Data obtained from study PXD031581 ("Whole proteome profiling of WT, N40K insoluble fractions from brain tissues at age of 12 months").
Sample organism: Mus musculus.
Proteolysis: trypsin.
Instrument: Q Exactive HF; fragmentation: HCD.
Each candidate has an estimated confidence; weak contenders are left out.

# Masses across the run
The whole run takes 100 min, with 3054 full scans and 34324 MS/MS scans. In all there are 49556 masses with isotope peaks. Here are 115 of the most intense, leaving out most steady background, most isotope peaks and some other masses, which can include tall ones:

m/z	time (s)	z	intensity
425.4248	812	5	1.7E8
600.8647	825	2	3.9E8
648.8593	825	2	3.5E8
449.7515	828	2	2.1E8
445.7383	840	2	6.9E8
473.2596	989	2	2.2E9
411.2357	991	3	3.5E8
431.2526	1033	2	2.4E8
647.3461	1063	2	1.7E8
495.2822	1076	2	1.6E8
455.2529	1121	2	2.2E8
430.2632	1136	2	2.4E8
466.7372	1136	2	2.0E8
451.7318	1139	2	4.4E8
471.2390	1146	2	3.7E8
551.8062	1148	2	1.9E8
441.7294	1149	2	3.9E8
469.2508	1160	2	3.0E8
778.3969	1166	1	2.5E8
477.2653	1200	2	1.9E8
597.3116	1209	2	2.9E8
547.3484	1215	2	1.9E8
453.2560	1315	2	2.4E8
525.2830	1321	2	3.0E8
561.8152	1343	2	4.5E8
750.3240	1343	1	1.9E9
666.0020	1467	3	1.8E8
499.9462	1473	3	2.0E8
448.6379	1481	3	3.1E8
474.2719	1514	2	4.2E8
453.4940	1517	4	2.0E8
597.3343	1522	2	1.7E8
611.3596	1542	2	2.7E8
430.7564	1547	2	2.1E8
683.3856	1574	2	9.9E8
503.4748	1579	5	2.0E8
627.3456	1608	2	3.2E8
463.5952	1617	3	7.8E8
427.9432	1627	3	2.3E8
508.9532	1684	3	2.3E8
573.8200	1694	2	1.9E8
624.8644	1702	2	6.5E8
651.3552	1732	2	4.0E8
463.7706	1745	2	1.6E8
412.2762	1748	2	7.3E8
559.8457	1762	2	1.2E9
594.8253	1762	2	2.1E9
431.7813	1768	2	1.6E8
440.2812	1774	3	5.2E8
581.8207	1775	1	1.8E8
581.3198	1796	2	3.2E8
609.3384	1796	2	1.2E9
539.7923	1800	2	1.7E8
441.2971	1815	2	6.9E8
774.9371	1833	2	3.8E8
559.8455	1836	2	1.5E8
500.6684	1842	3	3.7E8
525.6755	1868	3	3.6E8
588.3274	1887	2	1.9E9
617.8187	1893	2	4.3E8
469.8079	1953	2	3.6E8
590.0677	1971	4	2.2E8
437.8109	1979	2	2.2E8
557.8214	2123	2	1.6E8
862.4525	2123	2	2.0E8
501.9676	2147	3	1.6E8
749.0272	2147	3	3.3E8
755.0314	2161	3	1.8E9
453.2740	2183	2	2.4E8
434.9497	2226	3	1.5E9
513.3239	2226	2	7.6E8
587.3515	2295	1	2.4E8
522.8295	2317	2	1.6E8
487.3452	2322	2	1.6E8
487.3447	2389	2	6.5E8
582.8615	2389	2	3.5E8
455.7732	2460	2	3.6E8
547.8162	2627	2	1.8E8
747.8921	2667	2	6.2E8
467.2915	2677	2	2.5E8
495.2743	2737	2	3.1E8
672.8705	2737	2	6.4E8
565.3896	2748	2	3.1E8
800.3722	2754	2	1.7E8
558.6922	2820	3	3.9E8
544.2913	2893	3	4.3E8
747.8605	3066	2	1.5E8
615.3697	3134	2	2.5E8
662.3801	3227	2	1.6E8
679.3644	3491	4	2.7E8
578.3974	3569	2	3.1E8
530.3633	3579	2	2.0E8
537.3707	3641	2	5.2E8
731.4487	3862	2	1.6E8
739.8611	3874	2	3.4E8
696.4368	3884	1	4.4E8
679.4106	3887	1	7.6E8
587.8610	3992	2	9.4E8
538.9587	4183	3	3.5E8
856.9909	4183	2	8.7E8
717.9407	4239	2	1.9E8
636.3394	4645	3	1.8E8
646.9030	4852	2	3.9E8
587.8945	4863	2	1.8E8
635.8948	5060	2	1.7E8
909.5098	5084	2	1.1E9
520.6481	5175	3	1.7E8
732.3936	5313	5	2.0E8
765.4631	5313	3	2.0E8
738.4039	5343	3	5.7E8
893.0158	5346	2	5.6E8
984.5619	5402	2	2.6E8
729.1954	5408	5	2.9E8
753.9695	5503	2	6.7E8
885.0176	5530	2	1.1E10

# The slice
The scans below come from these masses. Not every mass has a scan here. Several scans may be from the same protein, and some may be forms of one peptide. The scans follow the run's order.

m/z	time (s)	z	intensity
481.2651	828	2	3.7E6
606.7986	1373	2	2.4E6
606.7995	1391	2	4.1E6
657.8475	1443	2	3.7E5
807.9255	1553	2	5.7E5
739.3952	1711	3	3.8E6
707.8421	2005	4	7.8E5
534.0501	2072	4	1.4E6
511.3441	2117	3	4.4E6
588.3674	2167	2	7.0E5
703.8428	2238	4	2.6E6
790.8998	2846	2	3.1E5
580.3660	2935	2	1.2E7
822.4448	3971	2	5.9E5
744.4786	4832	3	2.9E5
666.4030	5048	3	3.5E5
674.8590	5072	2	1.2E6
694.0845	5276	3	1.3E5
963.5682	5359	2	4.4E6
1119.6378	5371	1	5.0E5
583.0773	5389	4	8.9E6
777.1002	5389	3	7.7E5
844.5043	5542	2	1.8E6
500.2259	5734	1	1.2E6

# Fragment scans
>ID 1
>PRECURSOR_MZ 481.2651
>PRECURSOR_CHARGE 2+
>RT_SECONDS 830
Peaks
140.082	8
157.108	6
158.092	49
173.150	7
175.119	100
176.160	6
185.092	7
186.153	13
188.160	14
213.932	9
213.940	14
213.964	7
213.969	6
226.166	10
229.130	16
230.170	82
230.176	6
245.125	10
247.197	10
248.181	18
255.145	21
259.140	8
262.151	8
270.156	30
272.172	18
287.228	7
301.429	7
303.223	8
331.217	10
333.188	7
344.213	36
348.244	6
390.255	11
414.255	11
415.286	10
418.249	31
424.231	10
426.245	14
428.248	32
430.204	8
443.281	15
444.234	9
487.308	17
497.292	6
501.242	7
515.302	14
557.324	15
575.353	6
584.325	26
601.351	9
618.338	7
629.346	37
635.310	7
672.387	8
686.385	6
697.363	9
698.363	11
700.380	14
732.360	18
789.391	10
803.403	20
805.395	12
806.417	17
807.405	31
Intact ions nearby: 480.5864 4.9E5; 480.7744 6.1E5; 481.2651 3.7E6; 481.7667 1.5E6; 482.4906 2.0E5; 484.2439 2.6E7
Proposed peptide: (tmt)-PSTNASR (confidence 90%)
Protein: Aspartate--tRNA ligase, cytoplasmic (Dars1, Q922B2)
What each peak is:
175.119: y1
262.151: y2
333.188: y3
635.310: y6
414.255: b2
515.302: b3
629.346: b4
700.380: b5
157.108: y1-H2O
158.092: y1-NH3
245.125: y2-NH3
430.204: y4-NH3
497.292: b3-H2O
487.308: a3
601.351: a4
672.387: a5
230.170: cleaved tag

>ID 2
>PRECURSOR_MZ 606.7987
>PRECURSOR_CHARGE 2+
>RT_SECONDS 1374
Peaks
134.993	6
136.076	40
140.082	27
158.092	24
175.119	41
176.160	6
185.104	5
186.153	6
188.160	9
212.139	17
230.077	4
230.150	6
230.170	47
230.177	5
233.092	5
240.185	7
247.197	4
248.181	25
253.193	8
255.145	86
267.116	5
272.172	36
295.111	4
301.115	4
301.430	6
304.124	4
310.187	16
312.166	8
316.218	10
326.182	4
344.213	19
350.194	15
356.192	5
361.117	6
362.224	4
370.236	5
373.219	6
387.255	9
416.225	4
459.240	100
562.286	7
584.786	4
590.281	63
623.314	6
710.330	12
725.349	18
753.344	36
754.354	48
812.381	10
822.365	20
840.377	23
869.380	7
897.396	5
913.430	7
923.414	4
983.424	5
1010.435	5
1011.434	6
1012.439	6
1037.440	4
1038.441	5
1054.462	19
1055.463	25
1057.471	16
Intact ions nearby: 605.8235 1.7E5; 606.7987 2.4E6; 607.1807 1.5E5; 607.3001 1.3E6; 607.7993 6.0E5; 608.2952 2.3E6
Proposed peptide: (tmt)-NN(deam)MYSTPR (confidence 99%)
Protein: Glutamate receptor ionotropic, NMDA 2A (Grin2a, P35436)
What each peak is:
175.119: y1
272.172: y2
373.219: y3
623.314: y5
754.354: y6
869.380: y7
344.213: b1
459.240: b2
590.281: b3
753.344: b4
840.377: b5
158.092: y1-NH3
255.145: y2-NH3
356.192: y3-NH3
822.365: b5-H2O
923.414: b6-H2O
316.218: a1
562.286: a3
725.349: a4
812.381: a5
267.116: int. MY-CO
295.111: int. MY
136.076: imm(Y)
230.170: cleaved tag

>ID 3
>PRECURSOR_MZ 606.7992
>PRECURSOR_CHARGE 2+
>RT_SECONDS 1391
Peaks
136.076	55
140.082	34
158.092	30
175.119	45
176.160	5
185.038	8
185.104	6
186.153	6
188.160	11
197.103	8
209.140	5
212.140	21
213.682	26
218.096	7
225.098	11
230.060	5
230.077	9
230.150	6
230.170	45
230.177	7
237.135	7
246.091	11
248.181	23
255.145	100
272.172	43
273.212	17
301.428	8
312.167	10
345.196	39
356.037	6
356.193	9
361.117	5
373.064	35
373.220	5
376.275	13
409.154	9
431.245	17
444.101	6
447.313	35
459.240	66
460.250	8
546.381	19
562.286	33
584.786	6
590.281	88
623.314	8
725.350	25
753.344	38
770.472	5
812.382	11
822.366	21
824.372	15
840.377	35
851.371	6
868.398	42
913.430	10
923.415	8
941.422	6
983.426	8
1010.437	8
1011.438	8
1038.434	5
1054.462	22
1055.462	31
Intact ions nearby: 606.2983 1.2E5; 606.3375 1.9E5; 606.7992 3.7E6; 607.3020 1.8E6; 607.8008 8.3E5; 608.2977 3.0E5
Same precursor as scan 2 and at about the same time. A modification may sit on another residue here, which would move the fragments between the two sites. Recurring here: scan 2's b2, b3, b4, b5, y1, y2, y3 and y5.
Proposed peptide: (tmt)-N(deam)NMYSTPR (confidence 99%)
Protein: Glutamate receptor ionotropic, NMDA 2A (Grin2a, P35436)
What each peak is:
175.119: y1
272.172: y2
373.220: y3
460.250: y4
623.314: y5
868.398: y7
345.196: b1
459.240: b2
590.281: b3
753.344: b4
840.377: b5
941.422: b6
158.092: y1-NH3
255.145: y2-NH3
356.193: y3-NH3
851.371: y7-NH3
822.366: b5-H2O
923.415: b6-H2O
431.245: a2
562.286: a3
725.350: a4
812.382: a5
913.430: a6
218.096: int. NM-CO
246.091: int. NM
409.154: int. NMY
136.076: imm(Y)
230.170: cleaved tag

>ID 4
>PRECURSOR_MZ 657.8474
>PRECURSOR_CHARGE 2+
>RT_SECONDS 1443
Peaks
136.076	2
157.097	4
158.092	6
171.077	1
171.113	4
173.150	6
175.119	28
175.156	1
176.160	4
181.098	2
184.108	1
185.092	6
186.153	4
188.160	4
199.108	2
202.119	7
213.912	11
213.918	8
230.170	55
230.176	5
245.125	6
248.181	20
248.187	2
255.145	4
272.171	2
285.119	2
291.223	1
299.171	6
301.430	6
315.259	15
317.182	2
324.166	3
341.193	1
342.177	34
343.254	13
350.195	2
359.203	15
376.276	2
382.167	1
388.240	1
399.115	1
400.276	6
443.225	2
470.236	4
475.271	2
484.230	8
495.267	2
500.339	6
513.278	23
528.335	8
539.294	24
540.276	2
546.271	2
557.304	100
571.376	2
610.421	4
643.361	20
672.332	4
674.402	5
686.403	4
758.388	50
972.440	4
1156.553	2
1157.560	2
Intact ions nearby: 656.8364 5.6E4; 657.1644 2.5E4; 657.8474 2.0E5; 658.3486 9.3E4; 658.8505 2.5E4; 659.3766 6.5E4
Proposed peptide: (tmt)-LGQDDPTPSR (confidence 99%)
Protein: Ribonuclease 3 (Drosha, Q5HZJ0)
What each peak is:
175.119: y1
359.203: y3
557.304: y5
672.332: y6
972.440: y9
343.254: b1
400.276: b2
528.335: b3
643.361: b4
758.388: b5
158.092: y1-NH3
245.125: y2-NH3
341.193: y3-H2O
342.177: y3-NH3
443.225: y4-NH3
539.294: y5-H2O
540.276: y5-NH3
315.259: a1
500.339: a3
157.097: int. PS-CO
171.113: int. PT-CO
181.098: int. PT-H2O
185.092: int. PS
199.108: int. PT
230.170: cleaved tag

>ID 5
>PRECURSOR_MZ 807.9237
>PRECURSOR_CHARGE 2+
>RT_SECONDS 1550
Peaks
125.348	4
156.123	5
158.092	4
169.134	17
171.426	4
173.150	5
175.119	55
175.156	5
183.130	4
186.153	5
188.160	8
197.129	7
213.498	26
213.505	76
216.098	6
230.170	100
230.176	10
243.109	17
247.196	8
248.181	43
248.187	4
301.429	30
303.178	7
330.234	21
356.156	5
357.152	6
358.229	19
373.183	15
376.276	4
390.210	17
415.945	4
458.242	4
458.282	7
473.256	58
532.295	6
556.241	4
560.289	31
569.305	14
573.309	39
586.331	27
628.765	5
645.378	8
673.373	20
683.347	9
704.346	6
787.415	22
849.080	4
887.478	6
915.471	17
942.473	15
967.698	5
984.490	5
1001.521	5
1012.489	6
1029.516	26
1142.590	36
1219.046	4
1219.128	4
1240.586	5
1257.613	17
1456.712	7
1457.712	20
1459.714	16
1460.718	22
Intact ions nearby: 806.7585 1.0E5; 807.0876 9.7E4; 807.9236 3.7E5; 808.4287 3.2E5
Proposed peptide: (tmt)-QDSLNQNPVSQR (confidence 99%)
Protein: Glutamate receptor ionotropic, NMDA 2A (Grin2a, P35436)
What each peak is:
175.119: y1
303.178: y2
390.210: y3
586.331: y5
942.473: y8
1142.590: y10
1257.613: y11
358.229: b1
473.256: b2
560.289: b3
673.373: b4
787.415: b5
915.471: b6
1029.516: b7
158.092: y1-NH3
373.183: y3-NH3
569.305: y5-NH3
683.347: y6-NH3
1240.586: y11-NH3
1012.489: b7-NH3
330.234: a1
532.295: a3
645.378: a4
887.478: a6
1001.521: a7
169.134: int. PV-CO
197.129: int. PV
216.098: int. SQ
243.109: int. NQ
357.152: int. NQN
230.170: cleaved tag

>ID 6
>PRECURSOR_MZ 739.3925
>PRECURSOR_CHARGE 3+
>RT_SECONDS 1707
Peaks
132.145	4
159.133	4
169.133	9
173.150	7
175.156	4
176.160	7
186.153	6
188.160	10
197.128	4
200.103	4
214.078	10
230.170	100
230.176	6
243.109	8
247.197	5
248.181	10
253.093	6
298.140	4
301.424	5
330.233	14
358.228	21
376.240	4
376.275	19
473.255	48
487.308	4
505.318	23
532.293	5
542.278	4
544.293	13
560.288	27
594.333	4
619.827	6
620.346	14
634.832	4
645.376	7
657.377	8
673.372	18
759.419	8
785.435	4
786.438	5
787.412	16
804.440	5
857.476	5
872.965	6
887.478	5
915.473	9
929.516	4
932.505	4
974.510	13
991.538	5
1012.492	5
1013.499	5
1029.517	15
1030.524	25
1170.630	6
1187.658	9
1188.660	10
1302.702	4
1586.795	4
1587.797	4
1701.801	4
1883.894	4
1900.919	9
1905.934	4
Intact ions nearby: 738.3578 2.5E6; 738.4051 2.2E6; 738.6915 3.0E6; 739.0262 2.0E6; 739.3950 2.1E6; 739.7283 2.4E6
Relative to scan 5, the neutral mass is about 601.32 Da heavier. The peaks in common include that scan's b1, b2, b3, b4, b5, b6 and b7. Shifted by that mass: that scan's y3 to 991.538 (y6 here), y5 to 1187.658 (y8 here).
Proposed peptide: (tmt)-QDSLNQNPVSQRDEK(tmt) (confidence 99%)
Protein: Glutamate receptor ionotropic, NMDA 2A (Grin2a, P35436)
What each peak is:
376.275: y1
505.318: y2
620.346: y3
991.538: y6
1187.658: y8
594.333: y8++
358.228: b1
473.255: b2
560.288: b3
673.372: b4
787.412: b5
915.473: b6
1029.517: b7
487.308: y2-H2O
759.419: y4-NH3
887.478: y5-NH3
974.510: y6-NH3
1170.630: y8-NH3
542.278: b3-H2O
1012.492: b7-NH3
330.233: a1
532.293: a3
645.376: a4
169.133: int. PV-CO
197.128: int. PV
243.109: int. NQ
230.170: cleaved tag
1013.499: b7-NH3 iso1
1188.660: y8 iso1

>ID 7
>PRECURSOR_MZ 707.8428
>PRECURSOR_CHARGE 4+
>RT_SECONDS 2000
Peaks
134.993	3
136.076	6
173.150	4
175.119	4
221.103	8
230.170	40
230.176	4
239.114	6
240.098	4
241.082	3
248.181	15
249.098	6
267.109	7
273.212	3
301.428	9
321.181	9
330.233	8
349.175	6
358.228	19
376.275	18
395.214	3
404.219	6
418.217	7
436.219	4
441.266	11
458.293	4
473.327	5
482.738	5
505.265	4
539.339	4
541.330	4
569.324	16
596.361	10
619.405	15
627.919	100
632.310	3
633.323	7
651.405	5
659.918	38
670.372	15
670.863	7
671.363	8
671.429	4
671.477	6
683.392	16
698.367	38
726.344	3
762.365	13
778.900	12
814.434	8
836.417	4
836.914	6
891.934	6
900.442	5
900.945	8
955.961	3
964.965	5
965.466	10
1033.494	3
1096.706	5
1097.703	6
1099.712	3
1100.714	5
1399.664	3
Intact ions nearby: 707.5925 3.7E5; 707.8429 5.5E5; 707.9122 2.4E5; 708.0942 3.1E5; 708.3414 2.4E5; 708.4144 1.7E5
Proposed peptide: (tmt)-QM(ox)QEHEQDSELREQMSGYK(tmt) picked at isotope +1 (confidence 99%)
Protein: Serine/threonine-protein kinase TAO1 (Taok1, Q5F2E8)
What each peak is:
376.275: y1
539.339: y2
596.361: y3
683.392: y4
814.434: y5
670.863: y9++
778.900: y11++
836.417: y12++
900.442: y13++
964.965: y14++
1033.494: y15++
358.228: b1
505.265: b2
633.323: b3
762.365: b4
891.934: y13-NH3++
955.961: y14-H2O++
441.266: b2-CH4SO
569.324: b3-CH4SO
698.367: b4-CH4SO
330.233: a1
136.076: imm(Y)
230.170: cleaved tag
671.363: y9++ iso1
836.914: y12++ iso1
900.945: y13++ iso1
965.466: y14++ iso1

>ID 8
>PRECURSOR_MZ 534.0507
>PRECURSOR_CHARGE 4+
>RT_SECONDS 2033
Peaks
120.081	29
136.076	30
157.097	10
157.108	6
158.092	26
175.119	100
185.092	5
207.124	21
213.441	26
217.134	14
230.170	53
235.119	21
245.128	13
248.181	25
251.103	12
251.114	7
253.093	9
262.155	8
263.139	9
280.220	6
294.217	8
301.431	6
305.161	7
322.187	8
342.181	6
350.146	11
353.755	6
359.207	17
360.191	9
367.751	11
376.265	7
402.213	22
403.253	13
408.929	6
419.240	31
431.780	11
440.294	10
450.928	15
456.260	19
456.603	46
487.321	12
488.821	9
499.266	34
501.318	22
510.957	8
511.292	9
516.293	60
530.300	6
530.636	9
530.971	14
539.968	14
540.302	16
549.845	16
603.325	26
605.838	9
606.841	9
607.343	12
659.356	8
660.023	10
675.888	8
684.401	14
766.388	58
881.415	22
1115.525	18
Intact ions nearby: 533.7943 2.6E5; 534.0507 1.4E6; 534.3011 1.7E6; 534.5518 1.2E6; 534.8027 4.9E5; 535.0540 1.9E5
Proposed peptide: (tmt)-K(tmt)FQRPHDYSPPFR (confidence 99%)
Protein: Glutamate receptor ionotropic, NMDA 2A (Grin2a, P35436)
What each peak is:
175.119: y1
322.187: y2
419.240: y3
516.293: y4
603.325: y5
766.388: y6
881.415: y7
1115.525: y9
294.217: b1++
367.751: b2++
431.780: b3++
684.401: b7++
456.603: b7+++
510.957: b8+++
539.968: b9+++
157.108: y1-H2O
158.092: y1-NH3
305.161: y2-NH3
402.213: y3-NH3
499.266: y4-NH3
501.318: b4-NH3++
549.845: b5-NH3++
675.888: b7-NH3++
157.097: int. SP-CO
185.092: int. SP
207.124: int. PH-CO
217.134: int. PF-CO
235.119: int. PH
245.128: int. PF
251.103: int. YS
253.093: int. HD
342.181: int. PPF
350.146: int. PHD
120.081: imm(F)
136.076: imm(Y)
230.170: cleaved tag
511.292: b8+++ iso1
540.302: b9+++ iso1

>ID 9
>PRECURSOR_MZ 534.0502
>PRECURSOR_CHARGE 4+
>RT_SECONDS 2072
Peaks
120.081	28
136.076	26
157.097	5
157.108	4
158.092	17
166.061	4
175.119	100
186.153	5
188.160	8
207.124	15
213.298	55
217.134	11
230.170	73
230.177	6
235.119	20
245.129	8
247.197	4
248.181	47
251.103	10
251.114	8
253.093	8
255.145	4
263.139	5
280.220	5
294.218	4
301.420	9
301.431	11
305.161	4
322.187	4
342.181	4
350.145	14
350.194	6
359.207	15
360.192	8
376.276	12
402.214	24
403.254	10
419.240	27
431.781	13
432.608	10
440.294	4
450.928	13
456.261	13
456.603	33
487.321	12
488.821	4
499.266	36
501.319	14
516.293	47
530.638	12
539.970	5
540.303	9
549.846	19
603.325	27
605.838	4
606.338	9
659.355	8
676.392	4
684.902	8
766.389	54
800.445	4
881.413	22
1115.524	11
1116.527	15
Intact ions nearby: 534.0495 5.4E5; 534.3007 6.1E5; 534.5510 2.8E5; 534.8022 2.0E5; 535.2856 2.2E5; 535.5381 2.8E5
The same precursor as scan 8. Shared peaks include scan 8's y1, y2, y3, y4, y5, y6, y7 and y9.
Proposed peptide: (tmt)-K(tmt)FQRPHDYSPPFR (confidence 99%)
Protein: Glutamate receptor ionotropic, NMDA 2A (Grin2a, P35436)
What each peak is:
175.119: y1
322.187: y2
419.240: y3
516.293: y4
603.325: y5
766.389: y6
881.413: y7
1115.524: y9
294.218: b1++
431.781: b3++
456.603: b7+++
539.970: b9+++
157.108: y1-H2O
158.092: y1-NH3
305.161: y2-NH3
402.214: y3-NH3
499.266: y4-NH3
501.319: b4-NH3++
549.846: b5-NH3++
800.445: b9-H2O++
207.124: int. PH-CO
217.134: int. PF-CO
235.119: int. PH
245.129: int. PF
251.103: int. YS
253.093: int. HD
342.181: int. PPF
350.145: int. PHD
120.081: imm(F)
136.076: imm(Y)
230.170: cleaved tag
540.303: b9+++ iso1
1116.527: y9 iso1

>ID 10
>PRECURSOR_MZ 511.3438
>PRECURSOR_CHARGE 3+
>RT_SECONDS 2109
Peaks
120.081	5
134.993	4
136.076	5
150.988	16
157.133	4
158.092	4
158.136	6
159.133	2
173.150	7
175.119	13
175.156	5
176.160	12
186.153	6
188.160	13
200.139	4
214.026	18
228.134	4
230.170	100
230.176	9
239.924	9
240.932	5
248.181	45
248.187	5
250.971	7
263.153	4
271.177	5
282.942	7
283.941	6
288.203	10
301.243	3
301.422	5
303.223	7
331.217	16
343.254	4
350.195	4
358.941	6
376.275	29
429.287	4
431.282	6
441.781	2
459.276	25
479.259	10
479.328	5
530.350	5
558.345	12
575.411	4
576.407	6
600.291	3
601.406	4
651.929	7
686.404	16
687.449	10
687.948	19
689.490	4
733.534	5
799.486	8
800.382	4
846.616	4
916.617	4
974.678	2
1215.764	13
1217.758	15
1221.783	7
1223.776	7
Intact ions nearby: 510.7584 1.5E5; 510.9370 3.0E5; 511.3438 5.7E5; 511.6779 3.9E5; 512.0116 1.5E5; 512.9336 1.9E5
Proposed peptide: (tmt)-TQVQLK(tmt)K(tmt) (confidence 99%)
Protein: Glutamate receptor ionotropic, NMDA 2A (Grin2a, P35436)
What each peak is:
376.275: y1
733.534: y2
846.616: y3
974.678: y4
601.406: y6++
331.217: b1
459.276: b2
558.345: b3
686.404: b4
799.486: b5
479.328: y4-NH3++
303.223: a1
431.282: a2
530.350: a3
230.170: cleaved tag

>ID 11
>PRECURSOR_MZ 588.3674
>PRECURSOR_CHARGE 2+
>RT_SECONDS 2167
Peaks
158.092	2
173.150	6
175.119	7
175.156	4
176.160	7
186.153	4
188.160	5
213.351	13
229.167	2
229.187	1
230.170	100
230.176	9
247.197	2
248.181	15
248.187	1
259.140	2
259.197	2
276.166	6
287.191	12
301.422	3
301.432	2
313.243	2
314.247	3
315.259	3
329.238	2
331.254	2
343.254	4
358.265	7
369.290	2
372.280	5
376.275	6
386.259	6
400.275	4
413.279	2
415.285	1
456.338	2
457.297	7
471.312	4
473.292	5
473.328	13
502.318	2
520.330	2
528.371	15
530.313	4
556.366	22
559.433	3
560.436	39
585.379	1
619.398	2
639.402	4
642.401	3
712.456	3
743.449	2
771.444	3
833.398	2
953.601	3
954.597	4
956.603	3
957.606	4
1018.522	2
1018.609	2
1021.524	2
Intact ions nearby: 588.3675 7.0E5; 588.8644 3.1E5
Proposed peptide: (tmt)-GLGVM(ox)PK(tmt) (confidence 99%)
Protein: Coronin-2B (Coro2b, Q8BH44)
What each peak is:
376.275: y1
473.328: y2
287.191: b1
400.275: b2
457.297: b3
556.366: b4
358.265: y1-H2O
712.456: y5-CH4SO
639.402: b5-CH4SO
259.197: a1
372.280: a2
528.371: a4
230.170: cleaved tag
Likely also present: (tmt)-LLEGEETR (2+), giving y1 175.119, y2 276.166, b2 456.338, b3 585.379, b4 642.401, b5 771.444, y7 833.398

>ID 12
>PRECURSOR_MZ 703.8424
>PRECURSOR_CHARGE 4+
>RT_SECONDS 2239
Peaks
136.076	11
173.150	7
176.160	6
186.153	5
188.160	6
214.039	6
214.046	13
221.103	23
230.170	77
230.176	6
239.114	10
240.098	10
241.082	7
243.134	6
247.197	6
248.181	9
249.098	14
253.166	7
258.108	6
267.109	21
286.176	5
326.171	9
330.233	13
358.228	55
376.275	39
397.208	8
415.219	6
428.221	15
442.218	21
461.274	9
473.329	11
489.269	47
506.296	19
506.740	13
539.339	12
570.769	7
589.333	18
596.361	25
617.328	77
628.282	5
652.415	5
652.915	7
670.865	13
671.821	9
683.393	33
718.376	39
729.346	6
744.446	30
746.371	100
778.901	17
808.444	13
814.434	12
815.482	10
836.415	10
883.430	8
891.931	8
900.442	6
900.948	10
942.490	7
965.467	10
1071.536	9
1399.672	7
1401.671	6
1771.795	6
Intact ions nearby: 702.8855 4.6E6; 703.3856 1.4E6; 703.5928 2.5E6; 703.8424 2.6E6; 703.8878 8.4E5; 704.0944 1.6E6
Proposed peptide: (tmt)-QMQEHEQDSELREQMSGYK(tmt) picked at isotope +1 (confidence 99%)
Protein: Serine/threonine-protein kinase TAO1 (Taok1, Q5F2E8)
What each peak is:
376.275: y1
539.339: y2
596.361: y3
683.393: y4
814.434: y5
942.490: y6
1071.536: y7
670.865: y9++
778.901: y11++
836.415: y12++
900.442: y13++
358.228: b1
489.269: b2
617.328: b3
746.371: b4
883.430: b5
442.218: b5++
506.740: b6++
570.769: b7++
628.282: b8++
891.931: y13-NH3++
729.346: b4-NH3
330.233: a1
461.274: a2
589.333: a3
718.376: a4
239.114: int. EH-CO
240.098: int. QE-H2O
243.134: int. EL
249.098: int. EH-H2O
258.108: int. QE
267.109: int. EH
136.076: imm(Y)
230.170: cleaved tag
900.948: y13++ iso1

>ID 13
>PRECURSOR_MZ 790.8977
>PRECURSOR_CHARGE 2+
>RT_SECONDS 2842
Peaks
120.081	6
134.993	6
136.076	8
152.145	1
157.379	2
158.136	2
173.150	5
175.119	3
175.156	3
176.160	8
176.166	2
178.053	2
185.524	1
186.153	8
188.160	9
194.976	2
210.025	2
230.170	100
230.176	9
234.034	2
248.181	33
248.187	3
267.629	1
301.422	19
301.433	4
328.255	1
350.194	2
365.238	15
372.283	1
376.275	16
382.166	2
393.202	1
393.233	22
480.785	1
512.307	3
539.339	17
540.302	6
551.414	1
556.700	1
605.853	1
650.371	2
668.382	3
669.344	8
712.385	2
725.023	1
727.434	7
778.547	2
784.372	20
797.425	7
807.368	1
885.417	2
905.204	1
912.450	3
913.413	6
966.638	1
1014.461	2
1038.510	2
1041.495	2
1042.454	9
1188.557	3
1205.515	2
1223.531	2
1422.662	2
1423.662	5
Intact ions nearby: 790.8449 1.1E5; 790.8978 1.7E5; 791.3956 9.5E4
Proposed peptide: (tmt)-YFQ(deam)DEEYK(tmt) (confidence 99%)
Protein: Synaptic vesicle glycoprotein 2B (Sv2b, Q8BG39)
What each peak is:
376.275: y1
539.339: y2
668.382: y3
797.425: y4
912.450: y5
1041.495: y6
1188.557: y7
393.233: b1
540.302: b2
669.344: b3
784.372: b4
913.413: b5
1042.454: b6
1205.515: b7
650.371: y3-H2O
365.238: a1
512.307: a2
885.417: a5
1014.461: a6
120.081: imm(F)
136.076: imm(Y)
230.170: cleaved tag

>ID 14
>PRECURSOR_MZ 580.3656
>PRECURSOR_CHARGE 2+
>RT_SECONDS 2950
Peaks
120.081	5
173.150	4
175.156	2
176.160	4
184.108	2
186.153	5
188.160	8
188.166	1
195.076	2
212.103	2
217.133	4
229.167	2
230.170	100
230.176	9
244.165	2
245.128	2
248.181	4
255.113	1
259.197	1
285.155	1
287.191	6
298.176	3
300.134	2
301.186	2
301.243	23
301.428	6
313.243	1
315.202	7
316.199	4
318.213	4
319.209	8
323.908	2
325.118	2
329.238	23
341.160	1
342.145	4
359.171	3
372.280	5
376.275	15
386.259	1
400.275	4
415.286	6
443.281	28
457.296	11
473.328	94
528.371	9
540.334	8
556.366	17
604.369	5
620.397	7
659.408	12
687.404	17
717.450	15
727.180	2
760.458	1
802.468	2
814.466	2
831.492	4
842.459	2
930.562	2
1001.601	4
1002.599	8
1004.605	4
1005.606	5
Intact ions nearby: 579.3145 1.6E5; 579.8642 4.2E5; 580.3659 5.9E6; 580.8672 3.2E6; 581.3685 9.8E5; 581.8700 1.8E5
Compared with scan 11, this peptide measures about 16.00 Da lighter. Recurring here: that scan's b1, b2, b3, b4, y1 and y2.
Proposed peptide: (tmt)-GLGVMPK(tmt) (confidence 99%)
Protein: Coronin-2B (Coro2b, Q8BH44)
What each peak is:
376.275: y1
473.328: y2
604.369: y3
760.458: y5
287.191: b1
400.275: b2
457.296: b3
556.366: b4
687.404: b5
259.197: a1
372.280: a2
528.371: a4
659.408: a5
230.170: cleaved tag

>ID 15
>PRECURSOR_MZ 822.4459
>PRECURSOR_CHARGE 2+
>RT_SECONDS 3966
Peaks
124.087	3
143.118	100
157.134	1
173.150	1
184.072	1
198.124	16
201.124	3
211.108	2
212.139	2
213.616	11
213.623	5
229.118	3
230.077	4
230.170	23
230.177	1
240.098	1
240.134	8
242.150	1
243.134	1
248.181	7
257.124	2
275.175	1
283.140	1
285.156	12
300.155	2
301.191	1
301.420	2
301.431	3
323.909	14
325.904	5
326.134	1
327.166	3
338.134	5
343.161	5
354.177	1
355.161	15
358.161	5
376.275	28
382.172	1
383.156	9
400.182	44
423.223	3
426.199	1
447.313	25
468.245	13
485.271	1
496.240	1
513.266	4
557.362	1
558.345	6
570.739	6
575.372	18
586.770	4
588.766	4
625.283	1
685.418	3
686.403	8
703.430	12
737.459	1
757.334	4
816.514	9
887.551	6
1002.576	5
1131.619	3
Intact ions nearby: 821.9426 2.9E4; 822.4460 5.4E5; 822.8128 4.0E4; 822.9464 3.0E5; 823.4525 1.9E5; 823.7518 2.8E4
Proposed peptide: unassigned

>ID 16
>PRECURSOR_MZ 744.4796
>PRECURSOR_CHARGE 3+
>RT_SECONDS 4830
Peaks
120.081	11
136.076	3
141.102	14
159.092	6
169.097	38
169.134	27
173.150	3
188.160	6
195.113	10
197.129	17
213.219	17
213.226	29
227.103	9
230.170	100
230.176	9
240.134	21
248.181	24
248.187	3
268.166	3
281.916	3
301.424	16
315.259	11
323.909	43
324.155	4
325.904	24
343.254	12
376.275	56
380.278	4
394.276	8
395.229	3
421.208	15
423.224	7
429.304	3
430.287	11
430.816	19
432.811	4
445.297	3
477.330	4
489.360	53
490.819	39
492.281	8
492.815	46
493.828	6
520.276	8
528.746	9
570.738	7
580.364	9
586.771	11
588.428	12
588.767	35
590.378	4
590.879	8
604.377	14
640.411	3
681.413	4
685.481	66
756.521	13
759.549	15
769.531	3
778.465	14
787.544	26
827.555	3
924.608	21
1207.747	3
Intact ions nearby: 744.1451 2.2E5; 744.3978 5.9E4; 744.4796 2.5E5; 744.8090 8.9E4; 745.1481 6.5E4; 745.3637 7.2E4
Proposed peptide: (tmt)-ISK(tmt)PPPEVPAAPVLK(tmt) picked at isotope +1 (confidence 99%)
Protein: Gamma-aminobutyric acid receptor subunit alpha-4 (Gabra4, Q9D6F4)
What each peak is:
376.275: y1
489.360: y2
588.428: y3
685.481: y4
756.521: y5
827.555: y6
924.608: y7
343.254: b1
430.287: b2
787.544: b3
394.276: b3++
1207.747: b7
604.377: b7++
769.531: b3-H2O
315.259: a1
759.549: a3
240.134: int. PAA
268.166: int. VPA
324.155: int. PPE
421.208: int. PPPE
423.224: int. PPEV
520.276: int. PPPEV
230.170: cleaved tag

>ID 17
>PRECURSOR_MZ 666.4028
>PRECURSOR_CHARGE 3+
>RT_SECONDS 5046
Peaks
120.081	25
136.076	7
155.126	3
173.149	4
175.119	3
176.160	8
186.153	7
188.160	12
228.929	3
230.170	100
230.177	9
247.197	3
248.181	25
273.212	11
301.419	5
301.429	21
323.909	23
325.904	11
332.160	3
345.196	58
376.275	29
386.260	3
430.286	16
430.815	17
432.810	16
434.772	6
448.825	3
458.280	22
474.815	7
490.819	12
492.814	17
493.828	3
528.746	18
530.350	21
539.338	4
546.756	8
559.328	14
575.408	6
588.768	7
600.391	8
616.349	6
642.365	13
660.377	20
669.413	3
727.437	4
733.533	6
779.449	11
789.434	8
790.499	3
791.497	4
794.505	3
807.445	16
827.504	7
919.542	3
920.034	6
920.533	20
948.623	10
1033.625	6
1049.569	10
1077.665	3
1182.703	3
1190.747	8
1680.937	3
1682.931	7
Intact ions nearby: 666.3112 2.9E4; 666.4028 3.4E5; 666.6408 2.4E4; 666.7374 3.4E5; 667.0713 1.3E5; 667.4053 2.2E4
Proposed peptide: (tmt)-DLTTFLESQK(tmt)K(tmt) (confidence 99%)
Protein: Serine/threonine-protein kinase TAO3 (Taok3, Q8BYC6)
What each peak is:
376.275: y1
733.533: y2
948.623: y4
474.815: y4++
1077.665: y5
539.338: y5++
1190.747: y6
669.413: y7++
345.196: b1
458.280: b2
559.328: b3
660.377: b4
807.445: b5
920.533: b6
1049.569: b7
642.365: b4-H2O
789.434: b5-H2O
430.286: a2
779.449: a5
120.081: imm(F)
230.170: cleaved tag

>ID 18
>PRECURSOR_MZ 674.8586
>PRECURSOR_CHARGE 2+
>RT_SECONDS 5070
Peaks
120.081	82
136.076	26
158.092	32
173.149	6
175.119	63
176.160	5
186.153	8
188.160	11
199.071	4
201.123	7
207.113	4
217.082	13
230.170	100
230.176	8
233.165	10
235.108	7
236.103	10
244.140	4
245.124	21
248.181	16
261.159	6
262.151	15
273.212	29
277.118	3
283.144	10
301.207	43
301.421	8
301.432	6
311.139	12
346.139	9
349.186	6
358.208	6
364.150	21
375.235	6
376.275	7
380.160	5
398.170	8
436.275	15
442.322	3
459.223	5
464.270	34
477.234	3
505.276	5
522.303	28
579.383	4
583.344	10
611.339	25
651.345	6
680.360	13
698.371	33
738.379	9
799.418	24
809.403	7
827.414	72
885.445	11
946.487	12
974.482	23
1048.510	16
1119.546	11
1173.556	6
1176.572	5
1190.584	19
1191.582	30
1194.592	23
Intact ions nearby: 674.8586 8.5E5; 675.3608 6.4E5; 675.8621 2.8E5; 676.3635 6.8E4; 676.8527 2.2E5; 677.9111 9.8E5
Proposed peptide: (tmt)-AYFSEFLSR (confidence 99%)
Protein: Synaptic vesicle glycoprotein 2B (Sv2b, Q8BG39)
What each peak is:
175.119: y1
262.151: y2
375.235: y3
522.303: y4
651.345: y5
738.379: y6
885.445: y7
1048.510: y8
301.207: b1
464.270: b2
611.339: b3
698.371: b4
827.414: b5
974.482: b6
158.092: y1-NH3
244.140: y2-H2O
245.124: y2-NH3
358.208: y3-NH3
505.276: y4-NH3
680.360: b4-H2O
809.403: b5-H2O
273.212: a1
436.275: a2
583.344: a3
799.418: a5
946.487: a6
199.071: int. SE-H2O
201.123: int. LS
207.113: int. FS-CO
217.082: int. SE
233.165: int. FL-CO
235.108: int. FS
261.159: int. FL
277.118: int. EF
283.144: int. YF-CO
311.139: int. YF
346.139: int. FSE-H2O
364.150: int. FSE
380.160: int. YFS-H2O
398.170: int. YFS
477.234: int. SEFL
120.081: imm(F)
136.076: imm(Y)
230.170: cleaved tag

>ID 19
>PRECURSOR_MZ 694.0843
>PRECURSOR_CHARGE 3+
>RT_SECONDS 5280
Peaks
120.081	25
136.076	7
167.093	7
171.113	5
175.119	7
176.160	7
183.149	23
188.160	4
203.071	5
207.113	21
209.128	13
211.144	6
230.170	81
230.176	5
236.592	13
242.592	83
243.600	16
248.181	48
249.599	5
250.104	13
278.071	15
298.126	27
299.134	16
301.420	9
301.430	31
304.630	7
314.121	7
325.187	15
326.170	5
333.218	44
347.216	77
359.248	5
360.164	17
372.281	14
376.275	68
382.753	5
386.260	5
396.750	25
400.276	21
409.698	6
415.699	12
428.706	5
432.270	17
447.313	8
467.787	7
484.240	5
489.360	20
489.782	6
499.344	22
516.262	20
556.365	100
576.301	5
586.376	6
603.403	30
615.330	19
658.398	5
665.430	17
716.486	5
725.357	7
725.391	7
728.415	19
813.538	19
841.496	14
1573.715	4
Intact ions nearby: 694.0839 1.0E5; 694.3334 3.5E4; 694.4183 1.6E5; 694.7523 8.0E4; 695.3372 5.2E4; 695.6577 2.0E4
Proposed peptide: (tmt)-GIVGHVAAFGEPLNIK(tmt) (confidence 99%)
Protein: cGMP-specific 3',5'-cyclic phosphodiesterase (Pde5a, Q8CG03)
What each peak is:
376.275: y1
489.360: y2
603.403: y3
716.486: y4
813.538: y5
400.276: b2
499.344: b3
556.365: b4
347.216: b5++
396.750: b6++
432.270: b7++
467.787: b8++
359.248: y1-NH3
586.376: y3-NH3
372.281: a2
325.187: int. PLN
120.081: imm(F)
230.170: cleaved tag

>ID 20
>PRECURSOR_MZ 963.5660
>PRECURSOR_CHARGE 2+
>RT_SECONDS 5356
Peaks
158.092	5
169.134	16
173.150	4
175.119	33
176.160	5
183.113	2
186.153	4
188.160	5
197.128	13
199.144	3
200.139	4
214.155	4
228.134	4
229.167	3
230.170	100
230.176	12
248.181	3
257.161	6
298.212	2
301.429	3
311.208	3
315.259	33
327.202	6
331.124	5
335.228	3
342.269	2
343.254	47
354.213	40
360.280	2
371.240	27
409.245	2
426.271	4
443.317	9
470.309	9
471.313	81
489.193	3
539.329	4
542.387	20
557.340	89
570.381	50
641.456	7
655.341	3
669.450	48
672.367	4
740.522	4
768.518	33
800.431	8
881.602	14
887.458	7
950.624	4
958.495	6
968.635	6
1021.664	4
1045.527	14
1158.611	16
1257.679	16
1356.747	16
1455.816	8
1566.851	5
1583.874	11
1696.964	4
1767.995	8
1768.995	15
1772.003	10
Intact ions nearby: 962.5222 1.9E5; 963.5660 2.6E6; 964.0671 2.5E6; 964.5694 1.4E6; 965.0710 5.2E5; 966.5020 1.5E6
Proposed peptide: (tmt)-IQVVVLSASGAN(deam)SVPVR (confidence 99%)
Protein: Basement membrane-specific heparan sulfate proteoglycan core protein (Hspg2, E9PZ16)
What each peak is:
175.119: y1
371.240: y3
470.309: y4
557.340: y5
672.367: y6
800.431: y8
887.458: y9
958.495: y10
1045.527: y11
1158.611: y12
1257.679: y13
1356.747: y14
1455.816: y15
1583.874: y16
343.254: b1
471.313: b2
570.381: b3
669.450: b4
768.518: b5
881.602: b6
968.635: b7
158.092: y1-NH3
257.161: y2-NH3
354.213: y3-NH3
539.329: y5-H2O
655.341: y6-NH3
1566.851: y16-NH3
950.624: b7-H2O
1021.664: b8-H2O
315.259: a1
443.317: a2
542.387: a3
641.456: a4
740.522: a5
169.134: int. VP-CO
197.128: int. VP
199.144: int. VV
200.139: int. QV-CO
228.134: int. QV
298.212: int. VVV
327.202: int. QVV
331.124: int. SGAN(deam)
426.271: int. QVVV
230.170: cleaved tag

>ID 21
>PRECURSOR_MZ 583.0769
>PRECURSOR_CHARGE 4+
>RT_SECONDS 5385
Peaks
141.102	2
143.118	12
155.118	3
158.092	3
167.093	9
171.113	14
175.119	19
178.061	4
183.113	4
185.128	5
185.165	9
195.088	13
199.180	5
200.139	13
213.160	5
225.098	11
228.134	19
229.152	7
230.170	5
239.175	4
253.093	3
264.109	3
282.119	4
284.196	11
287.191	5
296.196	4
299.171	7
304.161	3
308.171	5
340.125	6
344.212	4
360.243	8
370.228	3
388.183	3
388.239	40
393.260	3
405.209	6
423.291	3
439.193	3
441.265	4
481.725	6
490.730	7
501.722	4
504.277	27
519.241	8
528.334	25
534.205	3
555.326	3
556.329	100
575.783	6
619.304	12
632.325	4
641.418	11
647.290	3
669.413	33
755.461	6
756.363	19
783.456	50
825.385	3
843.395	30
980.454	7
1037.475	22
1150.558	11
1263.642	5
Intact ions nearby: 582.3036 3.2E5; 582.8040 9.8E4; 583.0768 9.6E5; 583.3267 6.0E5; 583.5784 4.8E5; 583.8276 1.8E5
Proposed peptide: (tmt)-GTPALNIAVLLGHSHDVTER (confidence 99%)
Protein: Glutamate receptor ionotropic, NMDA 2A (Grin2a, P35436)
What each peak is:
175.119: y1
304.161: y2
405.209: y3
504.277: y4
619.304: y5
756.363: y6
843.395: y7
980.454: y8
490.730: y8++
1037.475: y9
519.241: y9++
1150.558: y10
575.783: y10++
1263.642: y11
632.325: y11++
287.191: b1
388.239: b2
556.329: b4
669.413: b5
783.456: b6
158.092: y1-NH3
388.183: y3-NH3
825.385: y7-H2O
481.725: y8-H2O++
370.228: b2-H2O
360.243: a2
528.334: a4
641.418: a5
755.461: a6
143.118: int. AV-CO
167.093: int. GH-CO
171.113: int. AV
185.128: int. AL
185.165: int. VL-CO
195.088: int. GH
200.139: int. LN-CO
213.160: int. VL
225.098: int. HS
228.134: int. LN
253.093: int. HD
264.109: int. GHS-H2O
282.119: int. GHS
284.196: int. IAV
299.171: int. ALN
308.171: int. LGH
340.125: int. SHD
439.193: int. SHDV
230.170: cleaved tag

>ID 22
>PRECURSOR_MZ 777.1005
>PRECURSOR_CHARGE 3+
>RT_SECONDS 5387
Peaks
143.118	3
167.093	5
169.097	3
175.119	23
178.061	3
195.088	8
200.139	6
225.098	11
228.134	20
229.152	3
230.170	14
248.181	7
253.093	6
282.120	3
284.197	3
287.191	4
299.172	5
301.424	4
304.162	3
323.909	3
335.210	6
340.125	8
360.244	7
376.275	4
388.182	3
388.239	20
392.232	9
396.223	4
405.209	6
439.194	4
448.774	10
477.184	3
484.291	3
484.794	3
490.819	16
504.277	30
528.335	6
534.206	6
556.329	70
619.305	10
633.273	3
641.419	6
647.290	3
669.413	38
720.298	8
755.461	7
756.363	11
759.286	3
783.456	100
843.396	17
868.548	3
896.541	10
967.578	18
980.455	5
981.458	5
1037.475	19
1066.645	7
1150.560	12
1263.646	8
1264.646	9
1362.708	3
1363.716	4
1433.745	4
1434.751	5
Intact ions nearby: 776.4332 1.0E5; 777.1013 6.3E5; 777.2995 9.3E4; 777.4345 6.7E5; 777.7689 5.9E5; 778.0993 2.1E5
The same neutral mass as scan 21, at another charge and at about the same time. The peaks in common include scan 21's y4, y5, y6, y7, y8, y9, y10 and y11.
Proposed peptide: (tmt)-GTPALNIAVLLGHSHDVTER (confidence 99%)
Protein: Glutamate receptor ionotropic, NMDA 2A (Grin2a, P35436)
What each peak is:
175.119: y1
304.162: y2
405.209: y3
504.277: y4
619.305: y5
756.363: y6
843.396: y7
980.455: y8
1037.475: y9
1150.560: y10
1263.646: y11
1362.708: y12
1433.745: y13
287.191: b1
388.239: b2
556.329: b4
669.413: b5
783.456: b6
896.541: b7
967.578: b8
1066.645: b9
388.182: y3-NH3
360.244: a2
528.335: a4
641.419: a5
755.461: a6
868.548: a7
167.093: int. GH-CO
169.097: int. PA
195.088: int. GH
200.139: int. LN-CO
225.098: int. HS
228.134: int. LN
253.093: int. HD
282.120: int. GHS
284.197: int. IAV
299.172: int. ALN
340.125: int. SHD
396.223: int. PALN
439.194: int. SHDV
477.184: int. HSHD
230.170: cleaved tag
981.458: y8 iso1
1264.646: y11 iso1
1363.716: y12 iso1
1434.751: y13 iso1

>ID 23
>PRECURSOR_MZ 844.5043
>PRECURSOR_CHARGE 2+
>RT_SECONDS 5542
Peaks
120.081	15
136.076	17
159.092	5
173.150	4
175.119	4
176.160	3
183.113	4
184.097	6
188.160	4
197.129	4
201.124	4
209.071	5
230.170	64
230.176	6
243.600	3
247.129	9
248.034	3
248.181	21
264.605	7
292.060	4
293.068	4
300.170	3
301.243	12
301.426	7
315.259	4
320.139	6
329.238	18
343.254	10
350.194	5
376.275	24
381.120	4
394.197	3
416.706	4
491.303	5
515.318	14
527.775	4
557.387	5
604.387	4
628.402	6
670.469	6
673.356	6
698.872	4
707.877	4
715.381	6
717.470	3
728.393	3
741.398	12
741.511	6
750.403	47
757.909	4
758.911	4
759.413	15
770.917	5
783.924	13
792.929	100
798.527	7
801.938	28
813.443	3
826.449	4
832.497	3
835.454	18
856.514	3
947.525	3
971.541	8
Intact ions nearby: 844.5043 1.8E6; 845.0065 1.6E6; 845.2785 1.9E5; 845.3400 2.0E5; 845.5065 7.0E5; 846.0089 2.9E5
Proposed peptide: (tmt)-VWLIDDILDK(tmt) (confidence 99%)
Protein: Pseudouridylate synthase 1 homolog (Pus1, Q9WU56)
What each peak is:
376.275: y1
491.303: y2
604.387: y3
717.470: y4
832.497: y5
947.525: y6
329.238: b1
515.318: b2
628.402: b3
856.514: b5
971.541: b6
301.243: a1
159.092: imm(W)
230.170: cleaved tag

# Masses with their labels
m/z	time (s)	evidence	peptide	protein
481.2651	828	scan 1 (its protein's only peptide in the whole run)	(tmt)-PSTNASR	Dars1 (rests on one peptide)
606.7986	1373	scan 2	(tmt)-NN(deam)MYSTPR	Grin2a
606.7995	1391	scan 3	(tmt)-N(deam)NMYSTPR	Grin2a
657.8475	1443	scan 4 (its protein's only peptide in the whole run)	(tmt)-LGQDDPTPSR	Drosha (rests on one peptide)
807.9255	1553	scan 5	(tmt)-QDSLNQNPVSQR	Grin2a
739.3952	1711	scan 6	(tmt)-QDSLNQNPVSQRDEK(tmt)	Grin2a
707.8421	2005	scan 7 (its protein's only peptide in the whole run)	(tmt)-QM(ox)QEHEQDSELREQMSGYK(tmt) picked at isotope +1	Taok1 (rests on one peptide)
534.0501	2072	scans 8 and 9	(tmt)-K(tmt)FQRPHDYSPPFR	Grin2a
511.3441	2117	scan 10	(tmt)-TQVQLK(tmt)K(tmt)	Grin2a
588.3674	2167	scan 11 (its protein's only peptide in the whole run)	(tmt)-GLGVM(ox)PK(tmt)	Coro2b (rests on one peptide)
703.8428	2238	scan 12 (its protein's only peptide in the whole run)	(tmt)-QMQEHEQDSELREQMSGYK(tmt) picked at isotope +1	Taok1 (rests on one peptide)
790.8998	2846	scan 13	(tmt)-YFQ(deam)DEEYK(tmt)	Sv2b
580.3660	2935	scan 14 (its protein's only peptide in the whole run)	(tmt)-GLGVMPK(tmt)	Coro2b (rests on one peptide)
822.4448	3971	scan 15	not assigned	-
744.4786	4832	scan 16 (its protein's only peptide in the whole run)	(tmt)-ISK(tmt)PPPEVPAAPVLK(tmt) picked at isotope +1	Gabra4 (rests on one peptide)
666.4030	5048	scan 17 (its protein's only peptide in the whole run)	(tmt)-DLTTFLESQK(tmt)K(tmt)	Taok3 (rests on one peptide)
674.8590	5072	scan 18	(tmt)-AYFSEFLSR	Sv2b
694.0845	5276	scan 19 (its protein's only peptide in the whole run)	(tmt)-GIVGHVAAFGEPLNIK(tmt)	Pde5a (rests on one peptide)
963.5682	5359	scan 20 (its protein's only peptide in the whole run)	(tmt)-IQVVVLSASGAN(deam)SVPVR	Hspg2 (rests on one peptide)
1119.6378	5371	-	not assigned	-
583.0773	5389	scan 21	(tmt)-GTPALNIAVLLGHSHDVTER	Grin2a
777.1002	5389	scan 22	(tmt)-GTPALNIAVLLGHSHDVTER	Grin2a
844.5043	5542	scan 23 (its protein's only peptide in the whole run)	(tmt)-VWLIDDILDK(tmt)	Pus1 (rests on one peptide)
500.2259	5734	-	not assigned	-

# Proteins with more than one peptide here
- Scans 2, 3, 5, 6, 8, 9, 10, 21 and 22: 6 peptides of Glutamate receptor ionotropic, NMDA 2A (Grin2a, P35436). These scans cover residues 30-49, 215-221, 669-681, 1023-1037 and 1436-1443 of its 1464 residues.
- Scans 13 and 18: 2 peptides of Synaptic vesicle glycoprotein 2B (Sv2b, Q8BG39). These scans cover residues 221-229 and 417-424 of its 683 residues.